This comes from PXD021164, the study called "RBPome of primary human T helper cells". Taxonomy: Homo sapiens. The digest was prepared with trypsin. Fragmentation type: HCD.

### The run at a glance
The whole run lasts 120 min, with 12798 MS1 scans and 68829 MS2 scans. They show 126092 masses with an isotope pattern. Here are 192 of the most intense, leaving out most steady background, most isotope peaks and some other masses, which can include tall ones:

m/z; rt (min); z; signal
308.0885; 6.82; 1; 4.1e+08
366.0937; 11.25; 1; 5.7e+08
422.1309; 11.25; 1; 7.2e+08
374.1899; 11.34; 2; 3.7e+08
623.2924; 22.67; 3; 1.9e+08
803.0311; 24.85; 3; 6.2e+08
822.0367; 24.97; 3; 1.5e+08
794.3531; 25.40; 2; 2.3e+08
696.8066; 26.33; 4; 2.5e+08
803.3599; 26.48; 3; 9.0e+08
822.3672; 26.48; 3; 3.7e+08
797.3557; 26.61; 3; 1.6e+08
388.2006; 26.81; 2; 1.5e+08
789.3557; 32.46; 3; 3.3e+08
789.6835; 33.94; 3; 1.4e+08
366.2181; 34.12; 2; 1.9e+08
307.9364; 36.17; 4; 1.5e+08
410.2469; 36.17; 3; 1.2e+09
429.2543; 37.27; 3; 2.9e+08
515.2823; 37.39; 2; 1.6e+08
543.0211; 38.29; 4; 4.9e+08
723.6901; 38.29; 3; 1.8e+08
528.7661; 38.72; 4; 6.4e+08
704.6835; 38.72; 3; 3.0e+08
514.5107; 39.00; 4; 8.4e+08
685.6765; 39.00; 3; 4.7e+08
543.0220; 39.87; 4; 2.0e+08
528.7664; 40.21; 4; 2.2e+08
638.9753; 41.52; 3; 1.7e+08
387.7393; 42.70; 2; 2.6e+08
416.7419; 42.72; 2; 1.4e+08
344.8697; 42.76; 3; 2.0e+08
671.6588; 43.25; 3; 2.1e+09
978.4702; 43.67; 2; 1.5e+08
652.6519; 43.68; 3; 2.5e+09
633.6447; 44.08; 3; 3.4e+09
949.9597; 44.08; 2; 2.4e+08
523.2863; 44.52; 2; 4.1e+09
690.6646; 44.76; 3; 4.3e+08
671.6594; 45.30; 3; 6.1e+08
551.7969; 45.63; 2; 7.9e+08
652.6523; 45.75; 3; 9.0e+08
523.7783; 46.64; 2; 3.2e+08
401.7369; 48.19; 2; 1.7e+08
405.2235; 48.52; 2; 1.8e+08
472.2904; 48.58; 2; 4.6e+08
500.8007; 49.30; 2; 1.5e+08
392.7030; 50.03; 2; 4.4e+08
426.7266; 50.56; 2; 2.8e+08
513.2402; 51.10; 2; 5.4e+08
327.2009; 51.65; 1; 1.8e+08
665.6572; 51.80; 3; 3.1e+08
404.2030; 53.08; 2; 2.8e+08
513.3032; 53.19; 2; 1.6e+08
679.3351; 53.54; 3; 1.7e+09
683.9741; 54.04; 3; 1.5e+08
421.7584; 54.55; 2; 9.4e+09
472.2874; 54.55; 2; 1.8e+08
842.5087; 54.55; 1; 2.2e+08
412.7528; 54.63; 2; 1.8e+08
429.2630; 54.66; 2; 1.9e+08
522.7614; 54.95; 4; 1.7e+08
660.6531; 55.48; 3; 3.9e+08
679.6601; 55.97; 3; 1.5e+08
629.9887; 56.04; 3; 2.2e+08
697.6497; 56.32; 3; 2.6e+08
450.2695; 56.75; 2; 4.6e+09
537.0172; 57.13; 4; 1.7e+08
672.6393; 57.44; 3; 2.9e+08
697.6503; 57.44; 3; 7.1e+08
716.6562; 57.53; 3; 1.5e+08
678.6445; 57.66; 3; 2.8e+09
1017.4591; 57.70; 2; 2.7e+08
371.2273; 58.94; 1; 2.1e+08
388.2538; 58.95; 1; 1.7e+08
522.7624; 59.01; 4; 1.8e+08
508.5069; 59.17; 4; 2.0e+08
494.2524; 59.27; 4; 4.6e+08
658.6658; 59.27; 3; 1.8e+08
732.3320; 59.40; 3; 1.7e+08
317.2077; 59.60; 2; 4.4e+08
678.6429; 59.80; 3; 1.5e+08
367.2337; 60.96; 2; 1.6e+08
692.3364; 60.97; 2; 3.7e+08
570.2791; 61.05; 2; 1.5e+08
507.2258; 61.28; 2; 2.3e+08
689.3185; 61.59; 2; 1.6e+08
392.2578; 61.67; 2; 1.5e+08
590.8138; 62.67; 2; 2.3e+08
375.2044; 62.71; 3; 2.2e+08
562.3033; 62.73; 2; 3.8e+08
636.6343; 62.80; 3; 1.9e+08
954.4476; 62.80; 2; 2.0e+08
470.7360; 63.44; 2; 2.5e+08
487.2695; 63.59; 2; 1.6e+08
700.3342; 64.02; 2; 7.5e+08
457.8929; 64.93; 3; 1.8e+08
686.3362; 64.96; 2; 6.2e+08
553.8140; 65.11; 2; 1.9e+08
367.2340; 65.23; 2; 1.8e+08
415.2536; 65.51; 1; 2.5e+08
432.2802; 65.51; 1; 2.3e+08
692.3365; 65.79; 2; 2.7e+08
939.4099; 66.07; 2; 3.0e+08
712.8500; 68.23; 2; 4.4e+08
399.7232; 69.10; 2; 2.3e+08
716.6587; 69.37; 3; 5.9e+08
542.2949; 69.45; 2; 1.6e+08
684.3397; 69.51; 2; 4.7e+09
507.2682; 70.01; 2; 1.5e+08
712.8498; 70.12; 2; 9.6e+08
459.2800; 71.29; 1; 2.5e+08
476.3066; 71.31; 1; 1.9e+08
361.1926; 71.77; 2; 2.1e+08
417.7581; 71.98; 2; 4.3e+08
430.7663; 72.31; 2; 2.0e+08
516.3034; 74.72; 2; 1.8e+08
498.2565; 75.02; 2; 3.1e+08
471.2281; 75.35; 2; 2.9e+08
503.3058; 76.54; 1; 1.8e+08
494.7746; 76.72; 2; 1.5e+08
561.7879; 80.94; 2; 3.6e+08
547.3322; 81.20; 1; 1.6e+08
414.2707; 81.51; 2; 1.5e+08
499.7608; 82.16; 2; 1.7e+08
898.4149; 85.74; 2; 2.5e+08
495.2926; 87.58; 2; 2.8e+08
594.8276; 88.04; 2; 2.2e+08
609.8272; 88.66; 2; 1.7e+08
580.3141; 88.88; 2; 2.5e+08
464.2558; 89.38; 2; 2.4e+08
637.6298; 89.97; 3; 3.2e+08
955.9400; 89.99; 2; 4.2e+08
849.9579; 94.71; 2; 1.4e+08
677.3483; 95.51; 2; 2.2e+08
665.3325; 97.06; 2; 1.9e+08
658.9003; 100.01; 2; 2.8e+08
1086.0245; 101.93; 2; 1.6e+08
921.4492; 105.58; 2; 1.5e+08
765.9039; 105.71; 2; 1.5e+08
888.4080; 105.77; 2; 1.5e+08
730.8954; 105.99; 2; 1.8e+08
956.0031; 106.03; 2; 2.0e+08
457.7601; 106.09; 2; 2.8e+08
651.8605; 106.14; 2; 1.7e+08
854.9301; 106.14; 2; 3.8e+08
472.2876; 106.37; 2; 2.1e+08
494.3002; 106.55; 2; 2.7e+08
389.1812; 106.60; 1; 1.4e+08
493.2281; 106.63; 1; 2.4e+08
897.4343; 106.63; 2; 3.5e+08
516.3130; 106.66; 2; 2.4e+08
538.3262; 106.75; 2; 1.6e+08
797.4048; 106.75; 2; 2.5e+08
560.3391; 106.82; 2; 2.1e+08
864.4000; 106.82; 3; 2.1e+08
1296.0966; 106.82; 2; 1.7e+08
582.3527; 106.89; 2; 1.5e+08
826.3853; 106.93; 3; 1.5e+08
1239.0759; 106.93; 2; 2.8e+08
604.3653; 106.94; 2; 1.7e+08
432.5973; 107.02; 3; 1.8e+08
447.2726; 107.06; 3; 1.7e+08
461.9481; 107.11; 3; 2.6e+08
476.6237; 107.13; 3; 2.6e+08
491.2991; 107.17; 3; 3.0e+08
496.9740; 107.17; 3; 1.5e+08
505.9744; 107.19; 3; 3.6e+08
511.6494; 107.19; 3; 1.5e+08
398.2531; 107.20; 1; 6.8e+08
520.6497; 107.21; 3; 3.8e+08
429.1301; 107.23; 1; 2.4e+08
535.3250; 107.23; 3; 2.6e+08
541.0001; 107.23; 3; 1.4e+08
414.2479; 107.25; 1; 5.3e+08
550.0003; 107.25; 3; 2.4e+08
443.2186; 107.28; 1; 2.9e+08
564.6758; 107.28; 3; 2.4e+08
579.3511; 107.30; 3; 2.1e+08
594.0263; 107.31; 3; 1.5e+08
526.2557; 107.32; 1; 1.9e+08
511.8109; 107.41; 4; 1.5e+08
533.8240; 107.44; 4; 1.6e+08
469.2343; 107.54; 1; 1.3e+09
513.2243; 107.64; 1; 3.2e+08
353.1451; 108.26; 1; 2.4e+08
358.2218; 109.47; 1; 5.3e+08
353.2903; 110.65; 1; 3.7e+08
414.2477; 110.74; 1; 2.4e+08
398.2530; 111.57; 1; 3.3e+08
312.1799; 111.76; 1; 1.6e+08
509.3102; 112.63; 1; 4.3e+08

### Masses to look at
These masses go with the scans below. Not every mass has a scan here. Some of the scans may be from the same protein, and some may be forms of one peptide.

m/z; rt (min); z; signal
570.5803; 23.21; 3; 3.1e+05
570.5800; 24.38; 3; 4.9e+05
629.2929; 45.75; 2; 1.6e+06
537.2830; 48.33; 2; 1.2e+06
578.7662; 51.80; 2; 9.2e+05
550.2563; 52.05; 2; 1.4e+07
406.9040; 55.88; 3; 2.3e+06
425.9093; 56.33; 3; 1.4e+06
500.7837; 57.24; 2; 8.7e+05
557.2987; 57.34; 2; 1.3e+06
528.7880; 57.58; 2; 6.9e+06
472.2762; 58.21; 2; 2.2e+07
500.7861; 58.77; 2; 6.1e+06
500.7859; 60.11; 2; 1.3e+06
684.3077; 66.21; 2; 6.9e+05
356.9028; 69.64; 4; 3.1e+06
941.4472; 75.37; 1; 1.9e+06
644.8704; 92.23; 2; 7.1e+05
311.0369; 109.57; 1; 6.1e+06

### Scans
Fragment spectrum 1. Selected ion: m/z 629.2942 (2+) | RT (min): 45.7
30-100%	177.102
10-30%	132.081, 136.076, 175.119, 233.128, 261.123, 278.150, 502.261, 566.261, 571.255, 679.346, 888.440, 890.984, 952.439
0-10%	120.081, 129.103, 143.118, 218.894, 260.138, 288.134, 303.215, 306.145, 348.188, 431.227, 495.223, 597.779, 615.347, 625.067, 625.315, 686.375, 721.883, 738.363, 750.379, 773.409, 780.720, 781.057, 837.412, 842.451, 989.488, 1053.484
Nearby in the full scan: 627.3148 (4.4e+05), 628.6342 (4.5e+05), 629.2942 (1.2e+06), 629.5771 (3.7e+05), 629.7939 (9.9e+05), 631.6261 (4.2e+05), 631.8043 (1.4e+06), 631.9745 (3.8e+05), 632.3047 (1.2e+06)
Identified fragments:
348.188: y3 +NSK
495.223: y4 +M(ox)
566.261: y5 +A
679.346: y6 +I
750.379: y7 +A
837.412: y8 +S
952.439: y9 +D
1053.484: y10 +T
306.145: b2 +(cam)-FT
129.103: y1-H2O
431.227: y4-CH4SO
502.261: y5-CH4SO
615.347: y6-CH4SO
773.409: y8-CH4SO
888.440: y9-CH4SO
989.488: y10-CH4SO
288.134: b2-H2O
177.102: a1
278.150: a2
120.081: immonium F
Proposed peptide: (cam)-FTDSAIAM(ox)NSK, highly likely
Protein: Ataxin-2-like protein (ATXN2L, Q8WWM7)

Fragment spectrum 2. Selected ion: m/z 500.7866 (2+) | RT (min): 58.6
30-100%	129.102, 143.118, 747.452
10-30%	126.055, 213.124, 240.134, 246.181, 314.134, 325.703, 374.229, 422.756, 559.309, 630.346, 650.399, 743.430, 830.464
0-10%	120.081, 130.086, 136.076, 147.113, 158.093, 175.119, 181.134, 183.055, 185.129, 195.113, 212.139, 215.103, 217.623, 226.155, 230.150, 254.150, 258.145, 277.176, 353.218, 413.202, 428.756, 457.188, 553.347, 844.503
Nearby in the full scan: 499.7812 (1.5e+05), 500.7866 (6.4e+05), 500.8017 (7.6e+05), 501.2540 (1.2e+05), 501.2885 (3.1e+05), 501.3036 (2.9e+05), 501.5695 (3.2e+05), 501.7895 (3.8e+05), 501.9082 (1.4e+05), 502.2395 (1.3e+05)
Identified fragments:
147.113: y1 +K
246.181: y2 +V
559.309: y5 +PTD
630.346: y6 +A
743.430: y7 +L
830.464: y8 +S
258.145: b2 +(cam)-IS
129.102: y1-H2O
130.086: y1-NH3
240.134: b2-H2O
353.218: b3-H2O
143.118: a1
230.150: a2
185.129: internal LA
215.103: internal DV
314.134: internal PTD
413.202: internal PTDV
Proposed peptide: (cam)-ISLAPTDVK, highly likely
Protein: Ataxin-2-like protein (ATXN2L, Q8WWM7)

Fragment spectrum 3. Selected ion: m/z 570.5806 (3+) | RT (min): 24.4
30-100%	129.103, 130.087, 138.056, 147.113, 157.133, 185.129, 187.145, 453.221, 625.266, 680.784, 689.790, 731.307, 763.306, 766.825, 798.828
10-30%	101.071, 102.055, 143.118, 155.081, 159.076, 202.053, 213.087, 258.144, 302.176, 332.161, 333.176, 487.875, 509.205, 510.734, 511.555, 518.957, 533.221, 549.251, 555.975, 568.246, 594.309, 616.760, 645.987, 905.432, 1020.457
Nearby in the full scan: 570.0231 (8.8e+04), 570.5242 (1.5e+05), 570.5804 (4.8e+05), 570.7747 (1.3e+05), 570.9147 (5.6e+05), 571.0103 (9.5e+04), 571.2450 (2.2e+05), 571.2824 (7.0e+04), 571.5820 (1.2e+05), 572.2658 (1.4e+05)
Identified fragments:
147.113: y1 +K
333.176: y2 +E(cam)
905.432: y7
453.221: y7++
1020.457: y8 +D
510.734: y8++
568.246: y9++ +D
625.266: y10++ +N
689.790: y11++ +E
763.306: y12++ +M(ox)
509.205: y12+++
798.828: y13++ +A
185.129: b2 +IA
332.161: b3 +M(ox)
129.103: y1-H2O
130.087: y1-NH3
616.760: y10-NH3++
680.784: y11-H2O++
731.307: y12-CH4SO++
766.825: y13-CH4SO++
157.133: a2
549.251: precursor-CH4SO+++
102.055: immonium E
Proposed peptide: IAM(ox)ENDDGRTEEE(cam)K, less likely / IAM(ox)ENDDGRTE(cam)EEK, less likely / IAM(ox)ENDDGRTEE(cam)EK, less likely
The doubt is over which residue is modified.
Protein: Ataxin-2-like protein (ATXN2L, Q8WWM7), if the peptide is right

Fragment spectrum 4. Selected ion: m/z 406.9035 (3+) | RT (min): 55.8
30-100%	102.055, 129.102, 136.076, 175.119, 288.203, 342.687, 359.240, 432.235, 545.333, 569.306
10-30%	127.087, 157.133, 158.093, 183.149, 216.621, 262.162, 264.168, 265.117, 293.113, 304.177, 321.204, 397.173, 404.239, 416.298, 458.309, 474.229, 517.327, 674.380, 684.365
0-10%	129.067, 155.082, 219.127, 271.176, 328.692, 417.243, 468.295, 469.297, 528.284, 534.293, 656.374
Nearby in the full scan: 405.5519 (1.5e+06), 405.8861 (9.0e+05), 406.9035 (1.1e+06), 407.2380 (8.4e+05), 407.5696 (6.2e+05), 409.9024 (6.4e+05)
Identified fragments:
416.298: y3 +LRK
674.380: y5 +EE
304.177: b2 +RF
432.235: b3 +Q
216.621: b3++
129.102: y1-H2O
264.168: y4-H2O++
656.374: y5-H2O
328.692: y5-H2O++
404.239: a3
102.055: immonium E
Proposed peptide: RFQLEELRK, almost certain
Protein: Ataxin-2-like protein (ATXN2L, Q8WWM7)

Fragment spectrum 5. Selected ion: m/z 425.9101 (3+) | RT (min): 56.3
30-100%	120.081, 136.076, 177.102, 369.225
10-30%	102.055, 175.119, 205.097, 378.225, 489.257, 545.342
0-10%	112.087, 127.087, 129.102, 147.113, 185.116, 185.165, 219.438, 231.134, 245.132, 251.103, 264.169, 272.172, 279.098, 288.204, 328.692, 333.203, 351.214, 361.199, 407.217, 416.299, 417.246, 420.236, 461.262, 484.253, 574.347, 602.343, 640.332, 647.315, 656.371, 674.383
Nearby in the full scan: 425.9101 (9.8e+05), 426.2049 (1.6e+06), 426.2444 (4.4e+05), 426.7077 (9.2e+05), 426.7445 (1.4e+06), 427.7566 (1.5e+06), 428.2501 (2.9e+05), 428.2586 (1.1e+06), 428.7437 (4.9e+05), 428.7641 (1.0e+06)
Compared with scan 4, the neutral mass is about 57.02 Da heavier. Recurring here: scan 4's y3 and y5. Moved by the same mass, divided by the ion's charge: that scan's b2 to 361.199, b3 to 489.257, b3++ to 245.132.
Identified fragments:
147.113: y1 +K
416.299: y3 +LR
545.342: y4 +E
674.383: y5 +E
361.199: b2 +(cam)-RF
489.257: b3 +Q
245.132: b3++
602.343: b4 +L
129.102: y1-H2O
264.169: y4-H2O++
656.371: y5-H2O
328.692: y5-H2O++
333.203: a2
461.262: a3
574.347: a4
420.236: precursor-NH3+++
102.055: immonium E
112.087: immonium R-NH3
120.081: immonium F
Proposed peptide: (cam)-RFQLEELRK, about even
Protein: Ataxin-2-like protein (ATXN2L, Q8WWM7), if the peptide is right

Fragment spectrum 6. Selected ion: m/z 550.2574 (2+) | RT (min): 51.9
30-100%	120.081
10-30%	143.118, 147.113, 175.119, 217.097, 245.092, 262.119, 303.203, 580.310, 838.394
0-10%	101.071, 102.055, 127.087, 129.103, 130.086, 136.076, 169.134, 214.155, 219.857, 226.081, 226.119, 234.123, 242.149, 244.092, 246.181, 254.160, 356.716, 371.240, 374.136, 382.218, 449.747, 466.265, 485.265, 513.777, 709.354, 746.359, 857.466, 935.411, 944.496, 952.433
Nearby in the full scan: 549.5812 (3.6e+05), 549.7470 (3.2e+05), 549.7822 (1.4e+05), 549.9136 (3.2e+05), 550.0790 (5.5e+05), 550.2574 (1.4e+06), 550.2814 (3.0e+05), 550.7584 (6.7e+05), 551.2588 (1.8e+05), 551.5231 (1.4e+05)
Identified fragments:
147.113: y1 +K
246.181: y2 +V
303.203: y3 +G
466.265: y4 +Y
580.310: y5 +N
709.354: y6 +E
838.394: y7 +E
952.433: y8 +N
262.119: b2 +FN
129.103: y1-H2O
130.086: y1-NH3
935.411: y8-NH3
245.092: b2-NH3
374.136: b3-NH3
234.123: a2
226.081: internal NE-H2O
244.092: internal NE
102.055: immonium E
120.081: immonium F
136.076: immonium Y
Proposed peptide: FNEENYGVK, almost certain
Protein: Ataxin-2-like protein (ATXN2L, Q8WWM7)

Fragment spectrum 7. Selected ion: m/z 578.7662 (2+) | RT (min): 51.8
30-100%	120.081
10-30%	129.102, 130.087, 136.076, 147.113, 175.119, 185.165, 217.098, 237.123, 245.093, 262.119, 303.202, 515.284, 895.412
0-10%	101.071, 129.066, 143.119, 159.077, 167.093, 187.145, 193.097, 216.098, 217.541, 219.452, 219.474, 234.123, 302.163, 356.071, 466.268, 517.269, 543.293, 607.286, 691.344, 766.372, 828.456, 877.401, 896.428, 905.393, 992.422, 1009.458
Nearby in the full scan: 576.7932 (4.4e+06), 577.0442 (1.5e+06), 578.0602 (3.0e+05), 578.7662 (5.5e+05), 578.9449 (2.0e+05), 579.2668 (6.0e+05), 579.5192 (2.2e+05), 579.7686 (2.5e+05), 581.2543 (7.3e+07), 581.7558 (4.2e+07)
Against scan 6, this peptide measures about 57.02 Da heavier. Shared peaks include scan 6's b2, y1, y3 and y4. Moved by the same mass: scan 6's y6 to 766.372, y7 to 895.412, y8 to 1009.458.
Identified fragments:
147.113: y1 +K
303.202: y3 +GV
466.268: y4 +Y
766.372: y6 +E(cam)N
895.412: y7 +E
1009.458: y8 +N
262.119: b2 +FN
129.102: y1-H2O
130.087: y1-NH3
877.401: y7-H2O
245.093: b2-NH3
234.123: a2
120.081: immonium F
136.076: immonium Y
Proposed peptide: FNEE(cam)NYGVK, more likely than not / FNE(cam)ENYGVK, less likely
The doubt is over which residue is modified.
Protein: Ataxin-2-like protein (ATXN2L, Q8WWM7), if the peptide is right

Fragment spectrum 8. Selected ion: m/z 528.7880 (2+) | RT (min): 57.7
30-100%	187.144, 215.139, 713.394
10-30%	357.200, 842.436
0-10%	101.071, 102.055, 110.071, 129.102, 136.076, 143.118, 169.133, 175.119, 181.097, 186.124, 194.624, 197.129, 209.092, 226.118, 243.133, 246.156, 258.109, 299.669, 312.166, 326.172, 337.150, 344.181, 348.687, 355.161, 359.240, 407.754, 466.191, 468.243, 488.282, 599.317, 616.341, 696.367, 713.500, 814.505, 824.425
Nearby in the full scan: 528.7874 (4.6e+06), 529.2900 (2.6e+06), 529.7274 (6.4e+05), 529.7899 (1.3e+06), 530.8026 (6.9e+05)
Identified fragments:
175.119: y1 +R
246.156: y2 +A
359.240: y3 +L
488.282: y4 +E
616.341: y5 +Q
713.394: y6 +P
357.200: y6++
842.436: y7 +E
215.139: b2 +TL
344.181: b3 +E
599.317: y5-NH3
299.669: y5-H2O++
696.367: y6-NH3
348.687: y6-NH3++
824.425: y7-H2O
197.129: b2-H2O
326.172: b3-H2O
187.144: a2
226.118: internal PQ
243.133: internal LE
258.109: internal QE
337.150: internal EPQ-H2O
355.161: internal EPQ
468.243: internal LEPQ
101.071: immonium Q
102.055: immonium E
Proposed peptide: TLEPQELAR, almost certain
Protein: Ataxin-2-like protein (ATXN2L, Q8WWM7)

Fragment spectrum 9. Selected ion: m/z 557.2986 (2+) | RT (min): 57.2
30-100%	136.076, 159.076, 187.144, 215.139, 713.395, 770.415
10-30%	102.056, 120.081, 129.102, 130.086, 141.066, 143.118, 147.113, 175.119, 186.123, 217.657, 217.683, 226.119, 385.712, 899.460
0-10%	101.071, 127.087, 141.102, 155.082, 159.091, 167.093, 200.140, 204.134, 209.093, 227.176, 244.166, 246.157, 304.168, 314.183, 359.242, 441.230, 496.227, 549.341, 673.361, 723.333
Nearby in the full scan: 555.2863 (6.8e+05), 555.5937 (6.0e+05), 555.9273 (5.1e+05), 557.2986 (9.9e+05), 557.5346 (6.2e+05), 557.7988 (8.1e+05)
Against scan 8, this peptide measures about 57.02 Da heavier. The peaks in common include scan 8's b2, y1, y2 and y3. Shifted by that mass, divided by the ion's charge: that scan's y5 to 673.361, y6 to 770.415, y6++ to 385.712, y7 to 899.460.
Identified fragments:
175.119: y1 +R
246.157: y2 +A
359.242: y3 +L
673.361: y5 +QE(cam)
770.415: y6 +P
385.712: y6++
899.460: y7 +E
215.139: b2 +TL
441.230: b4 +EP
187.144: a2
226.119: internal PQ
101.071: immonium Q
102.056: immonium E
Proposed peptide: TLEPQE(cam)LAR, more likely than not
Protein: Ataxin-2-like protein (ATXN2L, Q8WWM7), if the peptide is right

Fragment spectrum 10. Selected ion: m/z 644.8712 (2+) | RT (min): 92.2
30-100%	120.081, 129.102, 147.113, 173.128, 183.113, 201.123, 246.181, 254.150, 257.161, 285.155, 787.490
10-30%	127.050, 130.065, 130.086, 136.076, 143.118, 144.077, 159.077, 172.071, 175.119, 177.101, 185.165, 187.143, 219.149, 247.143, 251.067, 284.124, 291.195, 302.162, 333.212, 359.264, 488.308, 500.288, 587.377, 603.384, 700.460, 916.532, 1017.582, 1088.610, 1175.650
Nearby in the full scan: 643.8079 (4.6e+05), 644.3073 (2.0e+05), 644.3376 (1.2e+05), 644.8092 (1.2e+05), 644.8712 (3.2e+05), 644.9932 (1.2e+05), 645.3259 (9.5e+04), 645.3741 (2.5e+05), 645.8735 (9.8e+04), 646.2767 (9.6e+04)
Identified fragments:
147.113: y1 +K
246.181: y2 +V
359.264: y3 +I
488.308: y4 +E
587.377: y5 +V
700.460: y6 +I
787.490: y7 +S
916.532: y8 +E
1017.582: y9 +T
1088.610: y10 +A
1175.650: y11 +S
201.123: b2 +LS
129.102: y1-H2O
130.086: y1-NH3
500.288: y9-H2O++
183.113: b2-H2O
254.150: b3-H2O
173.128: a2
159.077: internal SA
Proposed peptide: LSATESIVEIVK, almost certain
Protein: Eukaryotic translation initiation factor 4 gamma 3 (EIF4G3, O43432)

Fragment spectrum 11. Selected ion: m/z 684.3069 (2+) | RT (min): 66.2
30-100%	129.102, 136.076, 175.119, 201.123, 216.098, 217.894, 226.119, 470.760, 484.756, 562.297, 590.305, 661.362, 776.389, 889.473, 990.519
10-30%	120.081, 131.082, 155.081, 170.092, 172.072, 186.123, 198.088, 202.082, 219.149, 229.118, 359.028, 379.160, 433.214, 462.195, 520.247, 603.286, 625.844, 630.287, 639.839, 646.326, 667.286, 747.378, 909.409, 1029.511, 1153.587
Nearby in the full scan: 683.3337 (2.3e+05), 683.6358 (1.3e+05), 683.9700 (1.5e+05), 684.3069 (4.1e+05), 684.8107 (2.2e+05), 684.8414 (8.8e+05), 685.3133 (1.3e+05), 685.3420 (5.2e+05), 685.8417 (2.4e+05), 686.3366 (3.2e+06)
Identified fragments:
175.119: y1 +R
433.214: y5
520.247: y6 +S
667.286: y7 +M(ox)
909.409: y9 +EI
229.118: b2 +DI
603.286: y7-CH4SO
201.123: a2
Proposed peptide: DITEEIM(ox)SGGGSR, highly likely
Protein: Eukaryotic translation initiation factor 4 gamma 3 (EIF4G3, O43432)

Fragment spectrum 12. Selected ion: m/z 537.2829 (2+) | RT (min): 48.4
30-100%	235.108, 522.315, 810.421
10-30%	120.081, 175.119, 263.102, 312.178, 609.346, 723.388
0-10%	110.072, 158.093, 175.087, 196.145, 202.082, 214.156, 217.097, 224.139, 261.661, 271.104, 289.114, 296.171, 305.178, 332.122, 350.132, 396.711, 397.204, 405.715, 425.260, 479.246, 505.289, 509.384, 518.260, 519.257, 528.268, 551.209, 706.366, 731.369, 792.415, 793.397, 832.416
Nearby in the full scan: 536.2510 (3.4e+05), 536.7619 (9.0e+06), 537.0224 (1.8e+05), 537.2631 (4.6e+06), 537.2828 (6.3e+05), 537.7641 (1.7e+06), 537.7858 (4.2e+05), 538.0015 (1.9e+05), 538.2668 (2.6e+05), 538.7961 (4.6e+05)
Identified fragments:
175.119: y1 +R
518.260: y4 +DVE
731.369: y7 +GGV
832.416: y8 +T
158.093: y1-NH3
224.139: b2-H2O
214.156: a2
528.268: precursor-H2O++
Proposed peptide: QLTGGVDVER, highly likely
Protein: Eukaryotic translation initiation factor 4 gamma 3 (EIF4G3, O43432)

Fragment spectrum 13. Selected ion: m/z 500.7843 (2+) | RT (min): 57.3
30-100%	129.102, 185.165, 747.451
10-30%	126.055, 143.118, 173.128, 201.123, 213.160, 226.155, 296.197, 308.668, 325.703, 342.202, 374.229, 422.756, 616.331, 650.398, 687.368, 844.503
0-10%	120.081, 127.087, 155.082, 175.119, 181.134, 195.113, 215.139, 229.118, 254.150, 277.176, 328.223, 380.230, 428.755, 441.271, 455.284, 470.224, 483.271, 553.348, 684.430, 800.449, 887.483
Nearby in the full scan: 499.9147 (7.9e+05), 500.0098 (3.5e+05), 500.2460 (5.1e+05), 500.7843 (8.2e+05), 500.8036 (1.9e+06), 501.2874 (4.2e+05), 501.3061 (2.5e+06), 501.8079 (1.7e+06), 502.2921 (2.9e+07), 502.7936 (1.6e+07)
Identified fragments:
616.331: y5
308.668: y5++
687.368: y6 +A
800.449: y7 +L
887.483: y8 +S
201.123: b2 +IS
129.102: y1-H2O
296.197: b3-H2O
173.128: a2
Proposed peptide: ISLAPTD(cam)VK, less likely
Protein: Ataxin-2-like protein (ATXN2L, Q8WWM7), if the peptide is right

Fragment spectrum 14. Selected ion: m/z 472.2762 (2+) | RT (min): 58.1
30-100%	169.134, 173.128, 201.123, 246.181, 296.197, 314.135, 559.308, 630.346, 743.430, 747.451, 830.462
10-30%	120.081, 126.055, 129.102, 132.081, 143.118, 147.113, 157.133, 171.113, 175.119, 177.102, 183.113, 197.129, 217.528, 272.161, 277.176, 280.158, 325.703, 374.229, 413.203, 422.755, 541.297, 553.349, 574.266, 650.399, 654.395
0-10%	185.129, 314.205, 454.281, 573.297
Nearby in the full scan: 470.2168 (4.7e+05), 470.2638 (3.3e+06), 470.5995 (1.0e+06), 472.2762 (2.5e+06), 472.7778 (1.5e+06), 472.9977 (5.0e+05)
Relative to scan 2, the neutral mass is about 57.02 Da lighter. Recurring here: scan 2's y1, y2, y5, y6, y7 and y8. Shifted by that mass: scan 2's b2 to 201.123.
Identified fragments:
147.113: y1 +K
246.181: y2 +V
559.308: y5 +PTD
280.158: y5++
630.346: y6 +A
743.430: y7 +L
830.462: y8 +S
201.123: b2 +IS
314.205: b3 +L
129.102: y1-H2O
541.297: y5-H2O
183.113: b2-H2O
296.197: b3-H2O
173.128: a2
157.133: internal LA-CO
185.129: internal LA
272.161: internal SLA
314.135: internal PTD
413.203: internal PTDV
Proposed peptide: ISLAPTDVK, almost certain
Protein: Ataxin-2-like protein (ATXN2L, Q8WWM7)

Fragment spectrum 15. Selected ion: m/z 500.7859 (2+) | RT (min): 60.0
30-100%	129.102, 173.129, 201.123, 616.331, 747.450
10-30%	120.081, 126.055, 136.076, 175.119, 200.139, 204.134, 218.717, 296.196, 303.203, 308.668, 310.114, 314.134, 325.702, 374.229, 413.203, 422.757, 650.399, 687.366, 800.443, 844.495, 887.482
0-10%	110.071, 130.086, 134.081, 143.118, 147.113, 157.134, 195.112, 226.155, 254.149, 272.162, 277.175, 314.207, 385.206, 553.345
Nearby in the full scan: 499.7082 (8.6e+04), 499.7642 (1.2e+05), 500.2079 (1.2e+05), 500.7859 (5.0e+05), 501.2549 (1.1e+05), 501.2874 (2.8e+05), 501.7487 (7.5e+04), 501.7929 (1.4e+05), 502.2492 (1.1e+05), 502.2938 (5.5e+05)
Identified fragments:
147.113: y1 +K
616.331: y5
308.668: y5++
687.366: y6 +A
800.443: y7 +L
887.482: y8 +S
201.123: b2 +IS
314.207: b3 +L
129.102: y1-H2O
130.086: y1-NH3
296.196: b3-H2O
173.129: a2
254.149: internal SLA-H2O
272.162: internal SLA
Proposed peptide: ISLAPTD(cam)VK, less likely
Protein: Ataxin-2-like protein (ATXN2L, Q8WWM7), if the peptide is right

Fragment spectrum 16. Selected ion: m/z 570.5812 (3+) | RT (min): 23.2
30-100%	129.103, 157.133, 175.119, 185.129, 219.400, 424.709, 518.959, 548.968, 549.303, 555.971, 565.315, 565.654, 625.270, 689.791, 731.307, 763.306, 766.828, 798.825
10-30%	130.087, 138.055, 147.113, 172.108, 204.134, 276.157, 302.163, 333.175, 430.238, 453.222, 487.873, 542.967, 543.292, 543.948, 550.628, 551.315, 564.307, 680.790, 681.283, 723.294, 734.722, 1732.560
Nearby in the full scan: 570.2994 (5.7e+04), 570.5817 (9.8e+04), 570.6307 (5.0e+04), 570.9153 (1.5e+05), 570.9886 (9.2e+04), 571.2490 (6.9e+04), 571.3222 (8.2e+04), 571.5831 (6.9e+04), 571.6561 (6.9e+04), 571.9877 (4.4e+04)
Identified fragments:
147.113: y1 +K
276.157: y2 +E
424.709: y7++
625.270: y10++ +ND(cam)D
689.791: y11++ +E
763.306: y12++ +M(ox)
798.825: y13++ +A
185.129: b2 +IA
129.103: y1-H2O
130.087: y1-NH3
680.790: y11-H2O++
681.283: y11-NH3++
731.307: y12-CH4SO++
766.828: y13-CH4SO++
157.133: a2
Proposed peptide: IAM(ox)END(cam)DGRTEEEK, less likely / IAM(ox)ENDD(cam)GRTEEEK, less likely / IAM(ox)ENDDGRTEEE(cam)K, less likely / IAM(ox)ENDDGRTE(cam)EEK, less likely
The doubt is over which residue is modified.
Protein: Ataxin-2-like protein (ATXN2L, Q8WWM7), if the peptide is right

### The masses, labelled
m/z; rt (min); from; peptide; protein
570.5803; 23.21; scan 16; IAM(ox)END(cam)DGRTEEEK (only a guess); ATXN2L, if the peptide is right
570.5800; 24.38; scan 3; IAM(ox)ENDDGRTEEE(cam)K (only a guess); ATXN2L, if the peptide is right
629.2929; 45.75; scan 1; (cam)-FTDSAIAM(ox)NSK; ATXN2L
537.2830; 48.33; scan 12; QLTGGVDVER; EIF4G3
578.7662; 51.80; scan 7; FNEE(cam)NYGVK (uncertain); ATXN2L, if the peptide is right
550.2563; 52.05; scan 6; FNEENYGVK; ATXN2L
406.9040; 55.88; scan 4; RFQLEELRK; ATXN2L
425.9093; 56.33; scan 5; (cam)-RFQLEELRK (uncertain); ATXN2L, if the peptide is right
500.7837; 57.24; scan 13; ISLAPTD(cam)VK (only a guess); ATXN2L, if the peptide is right
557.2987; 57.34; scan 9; TLEPQE(cam)LAR (uncertain); ATXN2L, if the peptide is right
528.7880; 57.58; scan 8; TLEPQELAR; ATXN2L
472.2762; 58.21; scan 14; ISLAPTDVK; ATXN2L
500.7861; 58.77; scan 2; (cam)-ISLAPTDVK; ATXN2L
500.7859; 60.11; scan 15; ISLAPTD(cam)VK (only a guess); ATXN2L, if the peptide is right
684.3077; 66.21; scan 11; DITEEIM(ox)SGGGSR; EIF4G3
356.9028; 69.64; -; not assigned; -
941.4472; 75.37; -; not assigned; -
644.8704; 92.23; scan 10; LSATESIVEIVK; EIF4G3
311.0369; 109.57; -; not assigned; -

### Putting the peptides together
- Scans 1, 2, 4, 6, 8 and 14: 5 peptides of Ataxin-2-like protein (ATXN2L, Q8WWM7). These scans cover residues 208-218, 259-267, 499-507, 517-525 and 539-547 of its 1075 residues. Scans 3, 5, 7, 9, 13, 15 and 16 may belong here too.
- Scans 10, 11 and 12: 3 peptides of Eukaryotic translation initiation factor 4 gamma 3 (EIF4G3, O43432). These scans cover residues 153-165, 366-377 and 1179-1188 of its 1585 residues.